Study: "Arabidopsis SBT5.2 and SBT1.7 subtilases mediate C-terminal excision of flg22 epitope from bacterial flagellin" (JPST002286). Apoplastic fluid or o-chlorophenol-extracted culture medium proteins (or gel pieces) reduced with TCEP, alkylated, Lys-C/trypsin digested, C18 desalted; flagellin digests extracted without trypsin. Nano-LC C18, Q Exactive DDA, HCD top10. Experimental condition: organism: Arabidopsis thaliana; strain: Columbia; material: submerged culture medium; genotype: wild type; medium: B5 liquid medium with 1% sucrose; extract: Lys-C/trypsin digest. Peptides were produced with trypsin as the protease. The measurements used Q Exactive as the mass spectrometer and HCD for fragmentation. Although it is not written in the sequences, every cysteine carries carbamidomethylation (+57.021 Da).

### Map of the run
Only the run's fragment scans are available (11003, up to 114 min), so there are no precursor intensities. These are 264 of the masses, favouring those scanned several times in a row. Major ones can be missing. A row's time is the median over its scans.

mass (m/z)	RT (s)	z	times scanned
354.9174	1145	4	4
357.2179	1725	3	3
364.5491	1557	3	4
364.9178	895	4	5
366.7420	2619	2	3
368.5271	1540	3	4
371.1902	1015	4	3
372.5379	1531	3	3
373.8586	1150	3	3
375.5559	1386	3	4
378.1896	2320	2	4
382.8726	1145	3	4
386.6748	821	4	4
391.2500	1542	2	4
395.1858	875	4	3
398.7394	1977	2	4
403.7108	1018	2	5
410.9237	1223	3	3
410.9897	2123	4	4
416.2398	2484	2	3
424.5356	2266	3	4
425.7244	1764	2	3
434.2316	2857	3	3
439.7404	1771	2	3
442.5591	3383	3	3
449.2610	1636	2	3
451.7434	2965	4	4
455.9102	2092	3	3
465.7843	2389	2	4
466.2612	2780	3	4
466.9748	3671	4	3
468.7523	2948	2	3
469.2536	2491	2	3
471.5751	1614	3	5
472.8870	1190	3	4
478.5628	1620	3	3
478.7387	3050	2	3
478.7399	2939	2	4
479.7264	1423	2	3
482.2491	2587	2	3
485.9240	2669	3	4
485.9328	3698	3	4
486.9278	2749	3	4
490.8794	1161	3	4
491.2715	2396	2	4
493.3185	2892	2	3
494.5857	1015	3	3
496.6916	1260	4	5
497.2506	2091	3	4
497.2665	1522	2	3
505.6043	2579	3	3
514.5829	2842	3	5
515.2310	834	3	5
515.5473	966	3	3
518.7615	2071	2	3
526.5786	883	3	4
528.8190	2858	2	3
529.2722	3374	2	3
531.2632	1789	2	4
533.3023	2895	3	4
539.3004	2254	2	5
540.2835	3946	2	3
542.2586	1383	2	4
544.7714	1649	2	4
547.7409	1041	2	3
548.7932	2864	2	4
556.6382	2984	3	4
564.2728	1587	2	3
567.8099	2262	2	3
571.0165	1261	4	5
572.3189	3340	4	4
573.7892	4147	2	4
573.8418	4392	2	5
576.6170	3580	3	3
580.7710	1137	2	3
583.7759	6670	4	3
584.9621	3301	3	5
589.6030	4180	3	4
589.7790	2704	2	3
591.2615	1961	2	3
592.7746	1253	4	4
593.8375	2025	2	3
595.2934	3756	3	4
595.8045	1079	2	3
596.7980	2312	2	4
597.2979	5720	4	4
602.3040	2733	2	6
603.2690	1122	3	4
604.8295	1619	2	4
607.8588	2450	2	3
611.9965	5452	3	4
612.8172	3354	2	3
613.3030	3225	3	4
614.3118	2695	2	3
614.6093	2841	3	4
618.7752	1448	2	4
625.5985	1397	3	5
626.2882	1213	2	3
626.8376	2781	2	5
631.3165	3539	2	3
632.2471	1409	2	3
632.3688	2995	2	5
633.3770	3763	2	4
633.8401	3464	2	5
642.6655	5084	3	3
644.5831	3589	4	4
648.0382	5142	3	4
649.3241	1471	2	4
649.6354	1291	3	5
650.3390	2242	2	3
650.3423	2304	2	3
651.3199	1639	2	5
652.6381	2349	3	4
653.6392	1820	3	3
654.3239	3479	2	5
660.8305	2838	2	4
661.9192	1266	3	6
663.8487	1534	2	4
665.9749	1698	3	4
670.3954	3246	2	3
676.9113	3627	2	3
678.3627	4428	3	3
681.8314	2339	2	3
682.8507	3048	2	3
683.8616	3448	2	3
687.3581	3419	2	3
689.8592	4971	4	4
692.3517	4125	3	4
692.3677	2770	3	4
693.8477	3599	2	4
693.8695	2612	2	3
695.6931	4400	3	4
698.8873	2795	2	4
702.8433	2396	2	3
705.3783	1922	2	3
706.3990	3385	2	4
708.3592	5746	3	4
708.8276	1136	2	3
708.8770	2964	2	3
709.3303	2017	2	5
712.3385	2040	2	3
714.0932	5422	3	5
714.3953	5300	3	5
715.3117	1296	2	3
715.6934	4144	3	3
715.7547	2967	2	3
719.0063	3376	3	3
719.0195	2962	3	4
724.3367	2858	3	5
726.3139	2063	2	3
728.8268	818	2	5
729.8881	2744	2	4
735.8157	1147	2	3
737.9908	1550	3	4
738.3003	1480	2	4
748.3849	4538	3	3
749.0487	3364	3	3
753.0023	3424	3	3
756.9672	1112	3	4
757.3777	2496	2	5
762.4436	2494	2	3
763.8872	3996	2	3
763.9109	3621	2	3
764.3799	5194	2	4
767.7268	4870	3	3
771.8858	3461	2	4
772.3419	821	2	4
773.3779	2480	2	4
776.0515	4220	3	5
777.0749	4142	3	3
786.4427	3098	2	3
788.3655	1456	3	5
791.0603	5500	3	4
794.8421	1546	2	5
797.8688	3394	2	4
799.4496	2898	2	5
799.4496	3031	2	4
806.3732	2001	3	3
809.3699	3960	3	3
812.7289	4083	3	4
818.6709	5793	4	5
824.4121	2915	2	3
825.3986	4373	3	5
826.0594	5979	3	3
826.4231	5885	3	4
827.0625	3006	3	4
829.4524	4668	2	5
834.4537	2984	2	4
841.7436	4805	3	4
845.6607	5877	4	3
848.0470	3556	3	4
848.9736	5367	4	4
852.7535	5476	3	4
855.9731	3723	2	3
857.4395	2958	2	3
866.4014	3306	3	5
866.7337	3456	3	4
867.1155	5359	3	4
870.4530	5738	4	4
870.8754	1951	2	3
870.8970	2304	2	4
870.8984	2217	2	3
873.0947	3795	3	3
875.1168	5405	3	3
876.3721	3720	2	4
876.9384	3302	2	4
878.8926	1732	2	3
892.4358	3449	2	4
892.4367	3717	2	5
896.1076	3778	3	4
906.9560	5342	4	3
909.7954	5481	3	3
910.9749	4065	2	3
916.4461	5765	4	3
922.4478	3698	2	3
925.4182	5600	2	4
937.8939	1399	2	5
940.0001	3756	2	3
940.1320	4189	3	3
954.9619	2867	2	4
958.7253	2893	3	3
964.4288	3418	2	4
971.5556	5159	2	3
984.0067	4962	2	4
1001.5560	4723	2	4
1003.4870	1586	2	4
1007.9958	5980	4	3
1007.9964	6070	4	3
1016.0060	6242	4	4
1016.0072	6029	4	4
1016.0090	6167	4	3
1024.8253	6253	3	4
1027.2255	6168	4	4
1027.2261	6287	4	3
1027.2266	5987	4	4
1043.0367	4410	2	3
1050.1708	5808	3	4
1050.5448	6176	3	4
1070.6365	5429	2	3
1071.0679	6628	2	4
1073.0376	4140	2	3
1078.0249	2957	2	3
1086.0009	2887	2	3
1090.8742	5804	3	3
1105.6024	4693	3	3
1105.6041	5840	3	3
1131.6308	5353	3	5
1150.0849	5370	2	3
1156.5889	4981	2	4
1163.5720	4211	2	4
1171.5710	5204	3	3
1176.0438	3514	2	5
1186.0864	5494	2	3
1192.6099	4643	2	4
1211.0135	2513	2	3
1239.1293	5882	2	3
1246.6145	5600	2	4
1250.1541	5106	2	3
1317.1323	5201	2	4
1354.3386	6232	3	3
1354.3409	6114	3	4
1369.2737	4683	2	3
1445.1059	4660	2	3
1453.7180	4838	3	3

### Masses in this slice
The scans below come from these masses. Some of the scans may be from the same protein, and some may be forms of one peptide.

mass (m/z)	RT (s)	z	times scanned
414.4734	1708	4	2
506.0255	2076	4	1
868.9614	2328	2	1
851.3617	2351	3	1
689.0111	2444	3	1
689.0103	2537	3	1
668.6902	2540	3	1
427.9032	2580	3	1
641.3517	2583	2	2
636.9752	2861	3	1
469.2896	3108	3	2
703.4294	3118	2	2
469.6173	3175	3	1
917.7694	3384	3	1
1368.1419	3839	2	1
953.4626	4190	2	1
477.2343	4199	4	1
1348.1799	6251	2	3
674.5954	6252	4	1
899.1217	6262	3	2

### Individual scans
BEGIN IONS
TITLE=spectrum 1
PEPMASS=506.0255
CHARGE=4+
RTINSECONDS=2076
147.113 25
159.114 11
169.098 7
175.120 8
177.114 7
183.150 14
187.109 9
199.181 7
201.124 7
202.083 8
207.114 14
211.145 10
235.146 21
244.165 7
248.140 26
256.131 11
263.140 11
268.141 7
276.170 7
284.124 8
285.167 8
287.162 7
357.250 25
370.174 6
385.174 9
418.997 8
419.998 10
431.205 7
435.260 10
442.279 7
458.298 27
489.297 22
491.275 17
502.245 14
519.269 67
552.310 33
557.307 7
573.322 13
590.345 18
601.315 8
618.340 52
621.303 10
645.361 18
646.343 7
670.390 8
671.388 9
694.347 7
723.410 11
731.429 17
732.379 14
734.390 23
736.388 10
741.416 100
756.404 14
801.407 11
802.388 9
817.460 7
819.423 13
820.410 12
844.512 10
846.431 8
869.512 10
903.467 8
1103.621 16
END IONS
What it could be:
- QRYAVNSVSFKPADTPLK 99%
Fragment assignments:
741.416  y(7)
519.269  b(4)
618.340  b(5)
552.310  y(10) 2+
458.298  y(4)
147.113  y(1)
357.250  y(3)
645.361  y(12) 2+
590.345  a(5)
491.275  a(4)
1103.621  y(10)
502.245  b(4)-NH3
732.379  b(6)
183.150  internal PL-CO
573.322  y(5)
819.423  b(7)
723.410  y(7)-H2O
159.114  internal SV-CO
801.407  b(7)-H2O
211.145  internal PL
435.260  y(8) 2+
869.512  y(8)
802.388  b(7)-NH3
187.109  internal SV
385.174  internal PADT
601.315  b(5)-NH3
285.167  b(2)
284.124  internal PAD
202.083  internal NS
268.141  b(2)-NH3
169.098  internal PA
276.170  internal FK
287.162  y(5) 2+
431.205  b(3)-NH3

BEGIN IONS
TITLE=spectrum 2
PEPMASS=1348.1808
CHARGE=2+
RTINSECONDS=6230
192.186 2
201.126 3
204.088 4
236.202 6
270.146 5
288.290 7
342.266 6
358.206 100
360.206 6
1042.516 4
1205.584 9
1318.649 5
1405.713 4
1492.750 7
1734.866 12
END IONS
What it could be:
- ISSVNPYTVLESSIYNAFTSEFVK 45%
- LSSVNPYTVLESSIYNAFTSEFVK 45%
Leucine and isoleucine cannot be told apart here.
Fragment assignments for the leading candidate:
1734.866  y(15)
1205.584  y(10)
1492.750  y(13)
270.146  b(3)-H2O
1318.649  y(11)
1042.516  y(9)
1405.713  y(12)
201.126  b(2)

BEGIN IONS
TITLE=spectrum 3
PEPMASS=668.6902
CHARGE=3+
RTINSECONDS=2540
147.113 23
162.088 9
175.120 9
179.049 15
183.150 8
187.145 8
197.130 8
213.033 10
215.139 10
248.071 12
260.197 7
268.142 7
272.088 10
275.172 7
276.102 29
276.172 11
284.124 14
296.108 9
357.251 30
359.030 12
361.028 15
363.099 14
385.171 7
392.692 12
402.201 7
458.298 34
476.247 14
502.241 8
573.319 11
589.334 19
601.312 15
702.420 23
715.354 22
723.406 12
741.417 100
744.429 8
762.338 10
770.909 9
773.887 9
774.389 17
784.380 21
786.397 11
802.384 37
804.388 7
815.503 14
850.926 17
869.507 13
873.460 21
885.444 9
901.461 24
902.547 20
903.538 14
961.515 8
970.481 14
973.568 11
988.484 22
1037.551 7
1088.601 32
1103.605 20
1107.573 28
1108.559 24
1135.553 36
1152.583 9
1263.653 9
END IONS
Against scan 1, the neutral mass is about 17.02 Da lighter. The peaks in common include that scan's y(1), y(3), y(4), y(5), y(7), y(8) and y(10). Moved by the same mass: scan 1's b(2) to 268.142, b(4) to 502.241, b(5) to 601.312, b(6) to 715.354, b(7) to 802.384.
What it could be:
- (-17.03)-QRYAVNSVSFKPADTPLK 99%
Fragment assignments:
741.417  y(7)
802.384  b(7)
1135.553  b(10)
458.298  y(4)
357.251  y(3)
901.461  b(8)
147.113  y(1)
988.484  b(9)
715.354  b(6)
784.380  b(7)-H2O
873.460  a(8)
1103.605  y(10)
774.389  a(7)
601.312  b(5)
284.124  internal PAD
970.481  b(9)-H2O
869.507  y(8)
392.692  b(7)-H2O 2+
723.406  y(7)-H2O
573.319  y(5)
276.172  internal FK
773.887  b(14) 2+
1263.653  b(11)
502.241  b(4)
268.142  b(2)
260.197  y(2)
385.171  internal PADT

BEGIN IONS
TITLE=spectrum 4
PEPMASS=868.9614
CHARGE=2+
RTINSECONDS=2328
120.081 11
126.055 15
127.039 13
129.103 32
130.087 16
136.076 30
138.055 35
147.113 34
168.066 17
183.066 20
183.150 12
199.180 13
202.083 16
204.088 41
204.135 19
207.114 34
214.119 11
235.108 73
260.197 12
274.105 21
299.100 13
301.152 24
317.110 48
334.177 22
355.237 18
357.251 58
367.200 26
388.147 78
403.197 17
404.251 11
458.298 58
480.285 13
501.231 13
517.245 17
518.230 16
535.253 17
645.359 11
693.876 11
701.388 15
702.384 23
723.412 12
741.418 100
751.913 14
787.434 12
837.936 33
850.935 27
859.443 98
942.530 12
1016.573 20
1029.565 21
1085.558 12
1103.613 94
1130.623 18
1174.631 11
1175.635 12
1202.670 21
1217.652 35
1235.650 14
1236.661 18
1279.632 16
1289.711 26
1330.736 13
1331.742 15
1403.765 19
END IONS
Relative to scan 1, this peptide measures about 284.16 Da lighter. Recurring here: that scan's y(1), y(3), y(4), y(7), y(10) and y(12) 2+. Moved by the same mass: that scan's b(4) to 235.108 (b(2) here), b(5) to 334.177 (b(3) here), b(7) to 535.253 (b(5) here).
What it could be:
- YAVNSVSFKPADTPLK 99%
Fragment assignments:
741.418  y(7)
1103.613  y(10)
235.108  b(2)
357.251  y(3)
458.298  y(4)
147.113  y(1)
207.114  a(2)
129.103  y(1)-H2O
136.076  imm. Y
1289.711  y(12)
301.152  internal VNS
702.384  y(13) 2+
334.177  b(3)
1202.670  y(11)
1016.573  y(9)
1403.765  y(13)
535.253  b(5)
517.245  b(5)-H2O
1279.632  b(12)
518.230  b(5)-NH3
130.087  y(1)-NH3
202.083  internal NS
751.913  y(14) 2+
787.434  y(15) 2+
723.412  y(7)-H2O
260.197  y(2)
214.119  internal VN
120.081  imm. F
693.876  y(13)-NH3 2+
645.359  y(12) 2+

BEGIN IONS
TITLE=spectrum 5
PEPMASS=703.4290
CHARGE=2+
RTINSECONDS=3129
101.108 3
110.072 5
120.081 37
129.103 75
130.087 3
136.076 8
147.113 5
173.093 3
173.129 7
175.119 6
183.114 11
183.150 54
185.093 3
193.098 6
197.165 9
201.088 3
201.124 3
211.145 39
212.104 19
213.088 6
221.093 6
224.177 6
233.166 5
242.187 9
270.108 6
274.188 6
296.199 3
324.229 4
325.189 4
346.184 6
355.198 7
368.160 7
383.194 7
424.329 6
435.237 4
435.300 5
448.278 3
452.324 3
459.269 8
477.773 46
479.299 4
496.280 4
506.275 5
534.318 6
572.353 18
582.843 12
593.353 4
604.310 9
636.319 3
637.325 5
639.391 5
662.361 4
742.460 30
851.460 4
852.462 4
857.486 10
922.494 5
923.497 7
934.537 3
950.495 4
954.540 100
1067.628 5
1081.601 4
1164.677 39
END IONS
What it could be:
- KLPLPDGILINGR 99%
Fragment assignments:
954.540  y(9)
183.150  internal LP-CO
477.773  y(9) 2+
211.145  internal LP
1164.677  y(11)
742.460  y(7)
572.353  y(5)
582.843  y(11) 2+
857.486  y(8)
242.187  b(2)
459.269  y(4)
383.194  internal LPDG
224.177  b(2)-H2O
213.088  internal PD
270.108  internal PDG
424.329  a(4)
175.119  y(1)
534.318  y(10) 2+
346.184  y(3)
1067.628  y(10)
435.300  b(4)-NH3
496.280  internal PDGIL
324.229  internal LPL
185.093  internal PD-CO
452.324  b(4)
101.108  a(1)

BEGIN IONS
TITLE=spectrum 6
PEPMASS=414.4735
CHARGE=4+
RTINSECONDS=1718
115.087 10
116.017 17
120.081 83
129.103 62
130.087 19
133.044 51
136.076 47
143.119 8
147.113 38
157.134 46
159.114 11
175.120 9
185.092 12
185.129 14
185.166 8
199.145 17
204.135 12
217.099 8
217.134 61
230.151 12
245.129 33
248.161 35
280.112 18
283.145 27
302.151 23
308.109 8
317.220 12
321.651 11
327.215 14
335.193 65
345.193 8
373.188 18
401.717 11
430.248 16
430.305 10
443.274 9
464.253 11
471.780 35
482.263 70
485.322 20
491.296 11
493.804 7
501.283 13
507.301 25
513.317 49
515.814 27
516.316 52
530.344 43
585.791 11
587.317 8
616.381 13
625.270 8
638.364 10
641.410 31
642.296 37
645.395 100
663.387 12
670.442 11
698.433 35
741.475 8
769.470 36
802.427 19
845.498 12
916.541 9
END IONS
What it could be:
- RVASVKPFGACFSTK 99%
Fragment assignments:
120.081  imm. F
482.263  y(4)
335.193  y(3)
129.103  y(1)-H2O
133.044  imm. C(cam)
513.317  b(5)
147.113  y(1)
642.296  y(5)
248.161  y(2)
471.780  b(9) 2+
641.410  b(6)
507.301  b(10) 2+
302.151  internal PFG
485.322  a(5)
130.087  y(1)-NH3
373.188  internal PFGA
430.248  internal KPFG
327.215  b(3)
230.151  y(2)-H2O
321.651  y(5) 2+
464.253  y(4)-H2O
443.274  b(8) 2+
587.317  b(11) 2+
625.270  y(5)-NH3

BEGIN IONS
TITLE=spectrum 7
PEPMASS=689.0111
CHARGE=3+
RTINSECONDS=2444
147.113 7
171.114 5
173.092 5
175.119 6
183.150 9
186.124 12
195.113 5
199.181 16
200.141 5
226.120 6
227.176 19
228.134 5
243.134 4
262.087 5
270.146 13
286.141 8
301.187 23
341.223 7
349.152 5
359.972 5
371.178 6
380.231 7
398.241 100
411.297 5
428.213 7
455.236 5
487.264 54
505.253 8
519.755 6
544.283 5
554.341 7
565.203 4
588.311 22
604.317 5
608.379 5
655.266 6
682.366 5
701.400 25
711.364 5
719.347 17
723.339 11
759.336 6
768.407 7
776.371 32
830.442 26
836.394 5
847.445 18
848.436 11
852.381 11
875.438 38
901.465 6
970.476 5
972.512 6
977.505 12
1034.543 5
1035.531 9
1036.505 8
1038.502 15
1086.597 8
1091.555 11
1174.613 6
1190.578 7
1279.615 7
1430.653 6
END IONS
What it could be:
- RNSFVDGVYGTTCPIPPGK 99%
Fragment assignments:
398.241  y(4)
875.438  b(8)
776.371  b(7)
301.187  y(3)
847.445  a(8)
719.347  b(6)
1038.502  b(9)
186.124  y(2)-H2O
505.253  b(4)
768.407  y(7)
147.113  y(1)
1279.615  b(12)-H2O
1190.578  y(11)
380.231  y(4)-H2O
371.178  internal CPI
759.336  b(7)-NH3
519.755  b(9) 2+
349.152  internal NSF
608.379  y(6)
604.317  b(5)
Likely co-fragmented peptide: LGDGGFELTPGASR, 2+, precursor 688.84. Ions: b(2) 171.114, y(1) 175.119, b(3) 286.141, y(5) 487.264, y(6) 588.311, y(7) 701.400, y(8) 830.442, y(9) 977.505, y(11) 1091.555

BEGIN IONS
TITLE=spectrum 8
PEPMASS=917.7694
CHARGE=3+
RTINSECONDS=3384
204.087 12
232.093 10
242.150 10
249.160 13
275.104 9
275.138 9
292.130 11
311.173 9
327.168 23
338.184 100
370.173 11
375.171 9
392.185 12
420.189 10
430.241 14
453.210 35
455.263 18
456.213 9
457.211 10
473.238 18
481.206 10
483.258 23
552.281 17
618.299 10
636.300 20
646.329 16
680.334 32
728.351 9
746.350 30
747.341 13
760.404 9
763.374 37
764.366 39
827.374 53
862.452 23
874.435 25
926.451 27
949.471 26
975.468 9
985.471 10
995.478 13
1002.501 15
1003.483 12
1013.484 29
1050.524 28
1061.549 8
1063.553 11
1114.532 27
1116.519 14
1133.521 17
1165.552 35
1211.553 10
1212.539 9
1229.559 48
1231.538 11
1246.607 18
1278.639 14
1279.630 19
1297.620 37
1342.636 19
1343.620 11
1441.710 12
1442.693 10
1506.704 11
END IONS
What it could be:
- SGSIQYQPTGGGIYLDTSVM(+15.99)QVDYR 99%
Fragment assignments:
338.184  y(2)
827.374  y(6)
1229.559  y(10)
764.366  b(7)
763.374  y(6)-CH4SO
1165.552  y(10)-CH4SO
453.210  y(3)
680.334  y(5)
746.350  b(7)-H2O
1013.484  y(8)
1050.524  y(9)-CH4SO
926.451  y(7)
1114.532  y(9)
949.471  y(8)-CH4SO
327.168  b(4)-H2O
483.258  internal PTGGGI
636.300  b(6)
1342.636  y(11)
1246.607  b(13)
473.238  b(5)
552.281  y(4)
1133.521  b(12)
1278.639  y(11)-CH4SO
995.478  y(8)-H2O
747.341  b(7)-NH3
1441.710  y(12)-CH4SO
392.185  internal YLD
292.130  internal QY
370.173  internal PTGGG
232.093  b(3)
1211.553  y(10)-H2O
420.189  internal QYQ
985.471  y(18)-H2O 2+
242.150  internal IQ
618.299  b(6)-H2O
375.171  internal VM(+15.99)Q
456.213  b(5)-NH3
1212.539  y(10)-NH3

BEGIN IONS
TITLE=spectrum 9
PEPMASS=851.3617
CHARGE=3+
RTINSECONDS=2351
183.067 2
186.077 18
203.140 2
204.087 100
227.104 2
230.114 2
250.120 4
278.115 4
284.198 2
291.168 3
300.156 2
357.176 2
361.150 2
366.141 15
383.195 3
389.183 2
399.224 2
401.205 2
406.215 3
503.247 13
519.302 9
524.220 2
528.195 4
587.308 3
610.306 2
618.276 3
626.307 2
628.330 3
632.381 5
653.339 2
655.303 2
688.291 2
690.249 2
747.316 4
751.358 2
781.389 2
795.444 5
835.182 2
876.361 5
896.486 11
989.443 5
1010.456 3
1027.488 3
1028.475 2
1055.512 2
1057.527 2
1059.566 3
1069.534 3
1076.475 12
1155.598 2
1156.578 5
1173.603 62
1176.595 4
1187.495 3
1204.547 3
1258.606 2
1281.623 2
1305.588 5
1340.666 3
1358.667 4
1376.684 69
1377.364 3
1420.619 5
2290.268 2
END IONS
What it could be:
- N(+1378.48)YTYILQMK 90%
Fragment assignments:
204.087  HexNAc oxonium
1376.684  Y1
1173.603  Y0
186.077  HexNAc-H2O oxonium
366.141  HexHexNAc oxonium
896.486  y(7)
519.302  y(4)
795.444  y(6)
632.381  y(5)
278.115  b(2)
528.195  Hex2HexNAc oxonium
250.120  a(2)
406.215  y(3)
1059.566  y(8)
587.308  Y0 2+
1027.488  b(8)
1010.456  b(8)-NH3
524.220  b(4)-H2O
361.150  b(3)-H2O
655.303  b(5)
751.358  b(6)-NH3
389.183  y(3)-NH3

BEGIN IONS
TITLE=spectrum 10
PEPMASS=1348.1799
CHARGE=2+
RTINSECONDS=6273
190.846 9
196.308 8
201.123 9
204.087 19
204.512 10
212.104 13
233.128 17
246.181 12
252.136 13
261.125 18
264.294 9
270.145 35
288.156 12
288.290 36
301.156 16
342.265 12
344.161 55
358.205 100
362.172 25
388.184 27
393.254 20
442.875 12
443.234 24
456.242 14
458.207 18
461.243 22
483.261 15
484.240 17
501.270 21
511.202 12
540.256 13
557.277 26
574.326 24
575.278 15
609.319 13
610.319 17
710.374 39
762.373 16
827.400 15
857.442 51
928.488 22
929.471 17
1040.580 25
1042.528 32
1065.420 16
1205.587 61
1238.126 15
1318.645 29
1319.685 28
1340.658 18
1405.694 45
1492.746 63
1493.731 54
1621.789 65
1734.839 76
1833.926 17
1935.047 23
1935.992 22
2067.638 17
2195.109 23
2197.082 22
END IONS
What it could be:
- ISSVNPYTVLESSIYNAFTSEFVK 50%
- LSSVNPYTVLESSIYNAFTSEFVK 50%
Leucine and isoleucine cannot be told apart here.
Fragment assignments for the leading candidate:
1734.839  y(15)
1621.789  y(14)
1492.746  y(13)
1205.587  y(10)
344.161  internal PYT-H2O
857.442  y(7)
1405.694  y(12)
710.374  y(6)
270.145  b(3)-H2O
1042.528  y(9)
1318.645  y(11)
388.184  internal SSVN
362.172  internal PYT
574.326  internal PYTVL
2195.109  y(19)
461.243  internal PYTV
928.488  y(8)
501.270  b(5)
393.254  y(3)
261.125  internal PY
484.240  b(5)-NH3
1833.926  y(16)
233.128  internal PY-CO
483.261  b(5)-H2O
212.104  internal NP
609.319  y(5)
288.156  b(3)
246.181  y(2)
201.123  b(2)

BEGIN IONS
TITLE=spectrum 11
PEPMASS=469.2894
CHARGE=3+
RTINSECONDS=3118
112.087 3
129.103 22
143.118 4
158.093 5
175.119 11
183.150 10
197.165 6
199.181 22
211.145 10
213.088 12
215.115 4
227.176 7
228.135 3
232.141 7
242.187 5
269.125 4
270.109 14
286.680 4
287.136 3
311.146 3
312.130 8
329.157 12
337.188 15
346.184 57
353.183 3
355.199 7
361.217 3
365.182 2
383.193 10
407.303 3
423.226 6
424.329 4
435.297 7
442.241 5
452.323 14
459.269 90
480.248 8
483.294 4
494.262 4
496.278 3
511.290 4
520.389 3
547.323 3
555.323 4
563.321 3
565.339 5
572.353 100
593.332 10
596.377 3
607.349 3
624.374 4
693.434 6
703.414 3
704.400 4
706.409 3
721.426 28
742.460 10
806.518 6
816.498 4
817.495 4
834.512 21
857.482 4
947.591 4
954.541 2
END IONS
The same neutral mass as scan 5, at another charge and at about the same time. The peaks in common include that scan's b(4), y(1), y(3), y(4), y(5), y(7), y(8) and y(9).
What it could be:
- KLPLPDGILINGR 99%
Fragment assignments:
572.353  y(5)
459.269  y(4)
346.184  y(3)
721.426  b(7)
199.181  internal IL-CO
834.512  b(8)
270.109  internal PDG
452.323  b(4)
213.088  internal PD
329.157  y(3)-NH3
175.119  y(1)
211.145  internal LP
183.150  internal LP-CO
383.193  internal LPDG
742.460  y(7)
593.332  internal PLPDGI
480.248  internal PLPDG
232.141  y(2)
435.297  b(4)-NH3
227.176  internal IL
693.434  a(7)
423.226  internal PLPD
806.518  a(8)
242.187  b(2)
158.093  y(1)-NH3
442.241  y(4)-NH3
215.115  y(2)-NH3
555.323  y(5)-NH3
424.329  a(4)
704.400  b(7)-NH3
817.495  b(8)-H2O isotope
816.498  b(8)-H2O
286.680  y(5) 2+
947.591  b(9)
857.482  y(8)
496.278  internal PDGIL
361.217  b(7) 2+
703.414  b(7)-H2O
228.135  internal IN
112.087  imm. R-NH3
954.541  y(9)

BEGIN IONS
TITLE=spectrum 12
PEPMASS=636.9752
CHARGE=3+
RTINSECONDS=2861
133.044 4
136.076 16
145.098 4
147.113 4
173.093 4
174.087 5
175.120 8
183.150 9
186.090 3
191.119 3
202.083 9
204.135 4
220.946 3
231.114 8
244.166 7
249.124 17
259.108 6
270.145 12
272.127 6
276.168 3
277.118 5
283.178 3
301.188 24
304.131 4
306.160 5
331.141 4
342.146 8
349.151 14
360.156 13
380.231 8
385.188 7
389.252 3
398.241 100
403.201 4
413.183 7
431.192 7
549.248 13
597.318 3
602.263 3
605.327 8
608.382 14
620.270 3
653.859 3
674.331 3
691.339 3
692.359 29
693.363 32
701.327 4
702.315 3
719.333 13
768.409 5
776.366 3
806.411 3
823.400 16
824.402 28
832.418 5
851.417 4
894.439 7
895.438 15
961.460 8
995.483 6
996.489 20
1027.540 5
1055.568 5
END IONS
Compared with scan 7, the neutral mass is about 156.11 Da lighter. Shared peaks include that scan's y(1), y(3), y(4), y(6) and y(7). Shifted by that mass: scan 7's b(4) to 349.151 (b(3) here), b(7) to 620.270 (b(6) here), b(8) to 719.333 (b(7) here).
What it could be:
- NSFVDGVYGTTCPIPPGK 99%
Fragment assignments:
398.241  y(4)
301.188  y(3)
136.076  imm. Y
608.382  y(6)
349.151  b(3)
719.333  b(7)
202.083  b(2)
380.231  y(4)-H2O
431.192  b(4)-NH3
272.127  internal VDG
768.409  y(7)
174.087  a(2)
331.141  b(3)-H2O
204.135  y(2)
133.044  imm. C(cam)
147.113  y(1)
701.327  b(7)-H2O
702.315  b(7)-NH3
620.270  b(6)
691.339  a(7)
602.263  b(6)-H2O
283.178  y(3)-H2O

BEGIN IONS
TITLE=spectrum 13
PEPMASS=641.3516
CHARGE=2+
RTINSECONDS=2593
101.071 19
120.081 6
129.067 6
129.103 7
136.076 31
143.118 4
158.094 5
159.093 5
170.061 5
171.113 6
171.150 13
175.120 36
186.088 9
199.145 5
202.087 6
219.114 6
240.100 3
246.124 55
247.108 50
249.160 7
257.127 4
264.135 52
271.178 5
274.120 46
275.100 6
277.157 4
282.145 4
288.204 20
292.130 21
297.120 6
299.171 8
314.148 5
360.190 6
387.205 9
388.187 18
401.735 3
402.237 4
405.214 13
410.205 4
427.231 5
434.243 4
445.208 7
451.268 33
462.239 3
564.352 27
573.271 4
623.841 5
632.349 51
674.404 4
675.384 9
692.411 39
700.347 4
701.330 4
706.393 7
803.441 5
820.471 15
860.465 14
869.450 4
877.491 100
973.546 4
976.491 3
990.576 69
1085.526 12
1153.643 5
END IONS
What it could be:
- QYLGQQLYLR 99%
Fragment assignments:
877.491  y(7)
990.576  y(8)
264.135  a(2)
632.349  p-H2O 2+
274.120  b(2)-H2O
692.411  y(5)
175.120  y(1)
451.268  y(3)
136.076  imm. Y
564.352  y(4)
292.130  b(2)
288.204  y(2)
101.071  a(1)
388.187  b(3)-NH3
820.471  y(6)
860.465  y(7)-NH3
405.214  b(3)
186.088  internal GQ
387.205  b(3)-H2O
675.384  y(5)-NH3
299.171  internal LGQ
249.160  internal YL-CO
445.208  b(4)-NH3
171.113  internal LG
271.178  y(2)-NH3
1153.643  y(9)
427.231  internal LGQQ
314.148  internal GQQ
803.441  y(6)-NH3
158.094  y(1)-NH3
701.330  b(6)-NH3
973.546  y(8)-NH3
434.243  y(3)-NH3
257.127  internal QQ
143.118  internal LG-CO
700.347  b(6)-H2O
573.271  b(5)-NH3
277.157  internal YL
462.239  b(4)
976.491  b(8)-H2O

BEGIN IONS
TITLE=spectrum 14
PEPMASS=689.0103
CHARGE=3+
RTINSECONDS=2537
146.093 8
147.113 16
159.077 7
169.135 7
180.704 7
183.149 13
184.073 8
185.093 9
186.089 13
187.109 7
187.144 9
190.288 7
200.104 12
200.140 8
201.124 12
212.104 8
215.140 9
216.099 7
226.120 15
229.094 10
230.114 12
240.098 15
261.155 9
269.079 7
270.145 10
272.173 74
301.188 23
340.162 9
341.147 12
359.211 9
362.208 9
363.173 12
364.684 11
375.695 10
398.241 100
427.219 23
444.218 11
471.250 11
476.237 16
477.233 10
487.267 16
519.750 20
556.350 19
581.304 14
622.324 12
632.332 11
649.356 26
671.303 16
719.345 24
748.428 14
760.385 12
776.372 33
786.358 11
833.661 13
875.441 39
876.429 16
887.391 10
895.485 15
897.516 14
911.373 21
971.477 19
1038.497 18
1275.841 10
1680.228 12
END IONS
The same precursor as scan 7, but 2 min later. Recurring here: that scan's b(6), b(7), b(8), b(9), y(1), y(3) and y(4).
What it could be:
- RNSFVDGVYGTTCPIPPGK 90%
Fragment assignments:
398.241  y(4)
875.441  b(8)
776.372  b(7)
719.345  b(6)
301.188  y(3)
1038.497  b(9)
147.113  y(1)
187.109  y(2)-NH3

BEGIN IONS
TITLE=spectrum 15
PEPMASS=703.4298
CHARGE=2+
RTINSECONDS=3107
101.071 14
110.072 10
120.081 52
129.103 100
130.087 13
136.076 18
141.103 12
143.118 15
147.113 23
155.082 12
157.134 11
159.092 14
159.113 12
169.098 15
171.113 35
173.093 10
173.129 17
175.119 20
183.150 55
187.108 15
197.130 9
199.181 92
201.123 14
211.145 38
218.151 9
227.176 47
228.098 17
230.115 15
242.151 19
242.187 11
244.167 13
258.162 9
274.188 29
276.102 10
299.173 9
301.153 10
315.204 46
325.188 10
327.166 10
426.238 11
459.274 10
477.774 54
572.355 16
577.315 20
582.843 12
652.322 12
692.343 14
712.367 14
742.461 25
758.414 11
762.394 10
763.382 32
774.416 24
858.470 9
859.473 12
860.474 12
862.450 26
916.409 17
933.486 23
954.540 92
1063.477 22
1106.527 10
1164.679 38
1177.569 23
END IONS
The same neutral mass as scan 11, in a different charge state and at about the same time. Recurring here: scan 11's b(2), y(1), y(4), y(5), y(7) and y(9).
What it could be:
- KLPLPDGILINGR 99%
Fragment assignments:
954.540  y(9)
477.774  y(9) 2+
1164.679  y(11)
742.461  y(7)
175.119  y(1)
572.355  y(5)
582.843  y(11) 2+
242.187  b(2)
459.274  y(4)

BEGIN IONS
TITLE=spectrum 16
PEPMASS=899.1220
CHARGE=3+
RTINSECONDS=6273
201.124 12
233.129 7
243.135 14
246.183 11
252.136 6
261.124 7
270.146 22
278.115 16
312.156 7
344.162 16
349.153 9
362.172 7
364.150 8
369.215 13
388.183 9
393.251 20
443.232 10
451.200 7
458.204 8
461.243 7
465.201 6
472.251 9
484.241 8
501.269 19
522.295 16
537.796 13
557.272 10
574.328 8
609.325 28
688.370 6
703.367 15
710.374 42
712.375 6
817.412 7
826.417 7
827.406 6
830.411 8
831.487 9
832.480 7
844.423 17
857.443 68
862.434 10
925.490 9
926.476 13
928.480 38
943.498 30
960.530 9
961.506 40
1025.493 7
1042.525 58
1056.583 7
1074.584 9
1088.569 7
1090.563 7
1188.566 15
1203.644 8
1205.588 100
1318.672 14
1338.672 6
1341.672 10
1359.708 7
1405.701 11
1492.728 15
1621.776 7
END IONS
What it could be:
- ISSVNPYTVLESSIYNAFTSEFVK 50%
- LSSVNPYTVLESSIYNAFTSEFVK 50%
Leucine and isoleucine cannot be told apart here.
Fragment assignments for the leading candidate:
1205.588  y(10)
857.443  y(7)
1042.525  y(9)
710.374  y(6)
961.506  b(9)
928.480  y(8)
943.498  b(9)-H2O
609.325  y(5)
270.146  b(3)-H2O
393.251  y(3)
501.269  b(5)
844.423  b(8)-H2O
278.115  internal YN
344.162  internal PYT-H2O
522.295  y(4)
1188.566  y(10)-NH3
1492.728  y(13)
703.367  internal PYTVLE
1318.672  y(11)
243.135  internal LE
369.215  b(4)-H2O
201.124  b(2)
1405.701  y(12)
246.183  y(2)
862.434  b(8)
388.183  internal SSVN
349.153  internal YNA
1074.584  b(10)
574.328  internal PYTVL
484.241  b(5)-NH3
364.150  internal SEF
362.172  internal PYT
1621.776  y(14)
1056.583  b(10)-H2O
461.243  internal PYTV
233.129  internal PY-CO
261.124  internal PY
1025.493  y(9)-NH3
465.201  internal FTSE

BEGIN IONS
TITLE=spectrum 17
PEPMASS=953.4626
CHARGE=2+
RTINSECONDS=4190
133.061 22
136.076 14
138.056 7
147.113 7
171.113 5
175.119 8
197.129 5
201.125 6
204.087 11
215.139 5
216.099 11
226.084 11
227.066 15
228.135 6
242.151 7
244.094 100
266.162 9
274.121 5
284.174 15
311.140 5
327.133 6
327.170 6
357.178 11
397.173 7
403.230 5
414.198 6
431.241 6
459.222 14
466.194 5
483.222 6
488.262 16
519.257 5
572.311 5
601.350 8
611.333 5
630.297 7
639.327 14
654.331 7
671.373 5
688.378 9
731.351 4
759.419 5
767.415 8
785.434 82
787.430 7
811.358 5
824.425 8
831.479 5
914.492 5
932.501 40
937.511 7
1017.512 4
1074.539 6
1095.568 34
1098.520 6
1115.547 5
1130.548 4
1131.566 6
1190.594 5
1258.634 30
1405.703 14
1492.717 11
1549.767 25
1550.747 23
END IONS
What it could be:
- DQIGSFYYFPSLGFHK 99%
Fragment assignments:
244.094  b(2)
785.434  y(7)
932.501  y(8)
1095.568  y(9)
1258.634  y(10)
1549.767  y(13)
488.262  y(4)
227.066  b(2)-NH3
284.174  y(2)
1405.703  y(11)
639.327  internal PSLGFH
136.076  imm. Y
226.084  b(2)-H2O
216.099  a(2)
357.178  b(3)
1492.717  y(12)
688.378  y(6)
266.162  y(2)-H2O
601.350  y(5)
767.415  y(7)-H2O
397.173  b(4)-NH3
147.113  y(1)
630.297  b(6)-H2O
242.151  internal QI
483.222  b(5)-H2O
431.241  y(3)
201.125  internal SL
414.198  b(4)
327.133  internal YY
311.140  internal FY
914.492  y(8)-H2O
811.358  b(7)
171.113  internal IG

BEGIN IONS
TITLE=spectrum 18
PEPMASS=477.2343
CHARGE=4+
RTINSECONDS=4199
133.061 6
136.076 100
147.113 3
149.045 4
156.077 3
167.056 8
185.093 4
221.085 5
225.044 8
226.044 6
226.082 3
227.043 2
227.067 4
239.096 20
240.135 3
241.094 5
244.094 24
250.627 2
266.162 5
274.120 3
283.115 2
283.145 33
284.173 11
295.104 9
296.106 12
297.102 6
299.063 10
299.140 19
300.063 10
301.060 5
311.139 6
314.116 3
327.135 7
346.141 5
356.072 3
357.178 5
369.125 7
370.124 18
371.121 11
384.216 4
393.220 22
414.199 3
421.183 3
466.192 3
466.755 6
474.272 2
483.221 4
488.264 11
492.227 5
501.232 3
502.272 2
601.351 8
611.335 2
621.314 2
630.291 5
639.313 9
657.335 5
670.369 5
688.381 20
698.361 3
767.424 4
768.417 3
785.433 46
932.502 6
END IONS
The same neutral mass as scan 17, at another charge and at about the same time. Shared peaks include scan 17's b(4), y(1), y(2), y(4), y(5), y(6), y(7) and y(8).
What it could be:
- DQIGSFYYFPSLGFHK 99%
Fragment assignments:
136.076  imm. Y
785.433  y(7)
283.145  internal FY-CO
244.094  b(2)
393.220  y(7) 2+
688.381  y(6)
299.140  internal YY-CO
488.264  y(4)
284.173  y(2)
601.351  y(5)
327.135  internal YY
466.755  y(8) 2+
932.502  y(8)
311.139  internal FY
630.291  b(6)-H2O
357.178  b(3)
670.369  y(6)-H2O
266.162  y(2)-H2O
767.424  y(7)-H2O
384.216  y(7)-H2O 2+
227.067  b(2)-NH3
483.221  b(5)-H2O
185.093  internal PS
147.113  y(1)
414.199  b(4)
226.082  b(2)-H2O
501.232  b(5)

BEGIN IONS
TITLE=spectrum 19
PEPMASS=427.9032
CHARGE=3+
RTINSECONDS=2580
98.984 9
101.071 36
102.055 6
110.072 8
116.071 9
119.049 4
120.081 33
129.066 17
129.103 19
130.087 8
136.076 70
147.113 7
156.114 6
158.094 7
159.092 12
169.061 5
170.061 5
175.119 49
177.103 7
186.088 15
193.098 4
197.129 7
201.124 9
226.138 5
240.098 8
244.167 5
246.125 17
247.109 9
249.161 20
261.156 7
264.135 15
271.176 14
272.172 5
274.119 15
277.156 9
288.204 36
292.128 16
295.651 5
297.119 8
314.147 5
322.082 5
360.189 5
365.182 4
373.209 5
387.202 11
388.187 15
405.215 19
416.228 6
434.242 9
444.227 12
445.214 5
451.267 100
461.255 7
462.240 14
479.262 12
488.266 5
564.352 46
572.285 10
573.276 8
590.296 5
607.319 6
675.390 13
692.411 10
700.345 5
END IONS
The same neutral mass as scan 13, in a different charge state and at about the same time. Shared peaks include that scan's b(2), b(3), b(4), y(1), y(2), y(3), y(4) and y(5).
What it could be:
- QYLGQQLYLR 99%
Fragment assignments:
451.267  y(3)
136.076  imm. Y
175.119  y(1)
564.352  y(4)
101.071  a(1)
288.204  y(2)
249.161  internal YL-CO
405.215  b(3)
292.128  b(2)
186.088  internal GQ
388.187  b(3)-NH3
274.119  b(2)-H2O
264.135  a(2)
462.240  b(4)
271.176  y(2)-NH3
675.390  y(5)-NH3
444.227  b(4)-H2O
387.202  b(3)-H2O
572.285  b(5)-H2O
692.411  y(5)
434.242  y(3)-NH3
277.156  internal YL
158.094  y(1)-NH3
445.214  b(4)-NH3
590.296  b(5)
314.147  internal GQQ
700.345  b(6)-H2O
226.138  y(3) 2+

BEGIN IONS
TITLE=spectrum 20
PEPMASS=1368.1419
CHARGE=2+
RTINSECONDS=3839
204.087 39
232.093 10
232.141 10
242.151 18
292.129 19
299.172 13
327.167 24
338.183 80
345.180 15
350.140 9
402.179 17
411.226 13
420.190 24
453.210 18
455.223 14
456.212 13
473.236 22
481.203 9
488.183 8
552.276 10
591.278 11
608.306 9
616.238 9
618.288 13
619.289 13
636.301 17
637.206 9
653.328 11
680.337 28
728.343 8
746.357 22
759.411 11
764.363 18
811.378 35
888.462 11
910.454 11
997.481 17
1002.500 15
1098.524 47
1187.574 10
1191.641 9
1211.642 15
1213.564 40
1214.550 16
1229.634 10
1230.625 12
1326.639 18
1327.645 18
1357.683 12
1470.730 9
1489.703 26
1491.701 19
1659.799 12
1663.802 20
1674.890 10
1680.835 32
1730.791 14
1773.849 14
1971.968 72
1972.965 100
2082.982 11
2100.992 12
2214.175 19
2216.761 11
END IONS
Against scan 8, this peptide measures about 16.02 Da lighter. Recurring here: scan 8's b(3), b(5), b(6), b(7), y(2), y(3), y(4) and y(5). Shifted by that mass: that scan's y(7) to 910.454, y(8) to 997.481, y(9) to 1098.524, y(10) to 1213.564, y(11) to 1326.639.
What it could be:
- SGSIQYQPTGGGIYLDTSVMQVDYR 90%
Fragment assignments:
1972.965  y(18) isotope
338.183  y(2)
1971.968  y(18)
1098.524  y(9)
1213.564  y(10)
811.378  y(6)
680.337  y(5)
1489.703  y(12)
327.167  b(4)-H2O
420.190  internal QYQ
473.236  b(5)
292.129  internal QY
453.210  y(3)
1327.645  y(11) isotope
764.363  b(7)
1326.639  y(11)
242.151  internal IQ
636.301  b(6)
997.481  y(8)
345.180  b(4)
1773.849  y(16)
455.223  b(5)-H2O
456.212  b(5)-NH3
618.288  b(6)-H2O
1659.799  y(14)
2082.982  y(19)-NH3
910.454  y(7)
232.093  b(3)
552.276  y(4)
608.306  a(6)

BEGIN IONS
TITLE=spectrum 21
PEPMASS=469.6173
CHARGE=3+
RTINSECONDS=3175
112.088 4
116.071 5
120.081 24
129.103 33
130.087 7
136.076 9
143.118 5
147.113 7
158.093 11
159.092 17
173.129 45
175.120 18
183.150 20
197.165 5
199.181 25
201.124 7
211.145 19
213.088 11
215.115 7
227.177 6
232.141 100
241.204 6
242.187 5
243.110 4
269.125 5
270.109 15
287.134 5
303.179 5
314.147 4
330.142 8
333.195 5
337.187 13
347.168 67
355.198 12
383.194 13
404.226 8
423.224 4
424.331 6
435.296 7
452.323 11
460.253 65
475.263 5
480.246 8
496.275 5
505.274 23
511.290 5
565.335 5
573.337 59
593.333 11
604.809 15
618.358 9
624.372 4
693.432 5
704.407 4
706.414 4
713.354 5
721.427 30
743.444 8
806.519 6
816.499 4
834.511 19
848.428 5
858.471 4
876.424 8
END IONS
Relative to scan 11, the neutral mass is about 0.98 Da heavier. Shared peaks include that scan's b(2), b(4), b(7), b(8), y(1) and y(2). Shifted by that mass: that scan's y(3) to 347.168, y(4) to 460.253, y(5) to 573.337, y(7) to 743.444, y(8) to 858.471.
What it could be:
- KLPLPDGILIN(+0.98)GR 99%
Fragment assignments:
232.141  y(2)
347.168  y(3)
460.253  y(4)
573.337  y(5)
721.427  b(7)
199.181  internal IL-CO
183.150  internal LP-CO
834.511  b(8)
211.145  internal LP
175.120  y(1)
270.109  internal PDG
383.194  internal LPDG
452.323  b(4)
593.333  internal PLPDGI
158.093  y(1)-NH3
213.088  internal PD
480.246  internal PLPDG
330.142  y(3)-NH3
743.444  y(7)
215.115  y(2)-NH3
435.296  b(4)-NH3
227.177  internal IL
424.331  a(4)
806.519  a(8)
496.275  internal PDGIL
693.432  a(7)
242.187  b(2)
858.471  y(8)
112.088  imm. R-NH3
816.499  b(8)-H2O
423.224  internal PLPD

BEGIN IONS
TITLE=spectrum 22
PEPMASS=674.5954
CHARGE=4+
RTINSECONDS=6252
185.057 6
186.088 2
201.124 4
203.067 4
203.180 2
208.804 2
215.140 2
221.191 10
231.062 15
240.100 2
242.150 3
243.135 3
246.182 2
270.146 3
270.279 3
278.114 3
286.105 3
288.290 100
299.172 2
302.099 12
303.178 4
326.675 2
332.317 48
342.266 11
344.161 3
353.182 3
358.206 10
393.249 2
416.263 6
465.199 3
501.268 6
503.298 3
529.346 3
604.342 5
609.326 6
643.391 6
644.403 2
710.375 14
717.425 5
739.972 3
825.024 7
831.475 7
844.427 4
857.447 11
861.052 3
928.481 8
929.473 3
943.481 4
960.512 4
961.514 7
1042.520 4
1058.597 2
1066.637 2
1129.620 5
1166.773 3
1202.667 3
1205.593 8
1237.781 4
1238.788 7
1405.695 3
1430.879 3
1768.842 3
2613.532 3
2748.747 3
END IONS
What it could be:
- ISSVNPYTVLESSIYNAFTSEFVK 50%
- LSSVNPYTVLESSIYNAFTSEFVK 50%
Leucine and isoleucine cannot be told apart here.
Fragment assignments for the leading candidate:
710.375  y(6)
857.447  y(7)
928.481  y(8)
1205.593  y(10)
961.514  b(9)
501.268  b(5)
609.326  y(5)
844.427  b(8)-H2O
1042.520  y(9)
201.124  b(2)
943.481  b(9)-H2O
1405.695  y(12)
270.146  b(3)-H2O
393.249  y(3)
246.182  y(2)

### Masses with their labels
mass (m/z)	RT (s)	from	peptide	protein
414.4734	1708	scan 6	RVASVKPFGACFSTK	hypothetical protein (A0A7G2DS41)
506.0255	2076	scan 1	QRYAVNSVSFKPADTPLK	hypothetical protein (A0A178WJJ9)
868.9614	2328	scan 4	YAVNSVSFKPADTPLK	hypothetical protein (A0A178WJJ9)
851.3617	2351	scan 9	N(+1378.48)YTYILQMK	hypothetical protein (A0A178WJJ9)
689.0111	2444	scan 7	RNSFVDGVYGTTCPIPPGK	hypothetical protein (A0A178WJJ9)
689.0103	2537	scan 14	RNSFVDGVYGTTCPIPPGK	hypothetical protein (A0A178WJJ9)
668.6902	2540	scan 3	(-17.03)-QRYAVNSVSFKPADTPLK	hypothetical protein (A0A178WJJ9)
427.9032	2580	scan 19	QYLGQQLYLR	hypothetical protein (A0A178WJJ9)
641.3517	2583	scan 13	QYLGQQLYLR	hypothetical protein (A0A178WJJ9)
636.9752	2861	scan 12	NSFVDGVYGTTCPIPPGK	hypothetical protein (A0A178WJJ9)
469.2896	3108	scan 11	KLPLPDGILINGR	hypothetical protein (A0A178WJJ9)
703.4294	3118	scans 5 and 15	KLPLPDGILINGR	hypothetical protein (A0A178WJJ9)
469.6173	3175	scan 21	KLPLPDGILIN(+0.98)GR	hypothetical protein (A0A178WJJ9)
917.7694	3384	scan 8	SGSIQYQPTGGGIYLDTSVM(+15.99)QVDYR	hypothetical protein (A0A178WJJ9)
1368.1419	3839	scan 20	SGSIQYQPTGGGIYLDTSVMQVDYR	hypothetical protein (A0A178WJJ9)
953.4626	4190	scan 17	DQIGSFYYFPSLGFHK	hypothetical protein (A0A178WJJ9)
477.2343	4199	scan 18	DQIGSFYYFPSLGFHK	hypothetical protein (A0A178WJJ9)
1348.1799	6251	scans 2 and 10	ISSVNPYTVLESSIYNAFTSEFVK (I or L uncertain)	hypothetical protein (A0A7G2DS41)
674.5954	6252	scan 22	ISSVNPYTVLESSIYNAFTSEFVK (I or L uncertain)	hypothetical protein (A0A7G2DS41)
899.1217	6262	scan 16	ISSVNPYTVLESSIYNAFTSEFVK (I or L uncertain)	hypothetical protein (A0A7G2DS41)

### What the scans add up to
- Scans 1, 3, 4, 5, 7, 8, 9, 11, 12, 13, 14, 15, 17, 18, 19, 20 and 21: 9 peptides of hypothetical protein (AXX17_At1g70610, A0A178WJJ9, Arabidopsis thaliana). These scans cover residues 91-134, 185-197, 363-380, 393-417 and 500-509 of its 541 residues.
- Scans 2, 6, 10, 16 and 22: 2 peptides of hypothetical protein (AT9943_LOCUS200, A0A7G2DS41, Arabidopsis thaliana). These scans cover residues 288-311 and 320-334 of its 433 residues.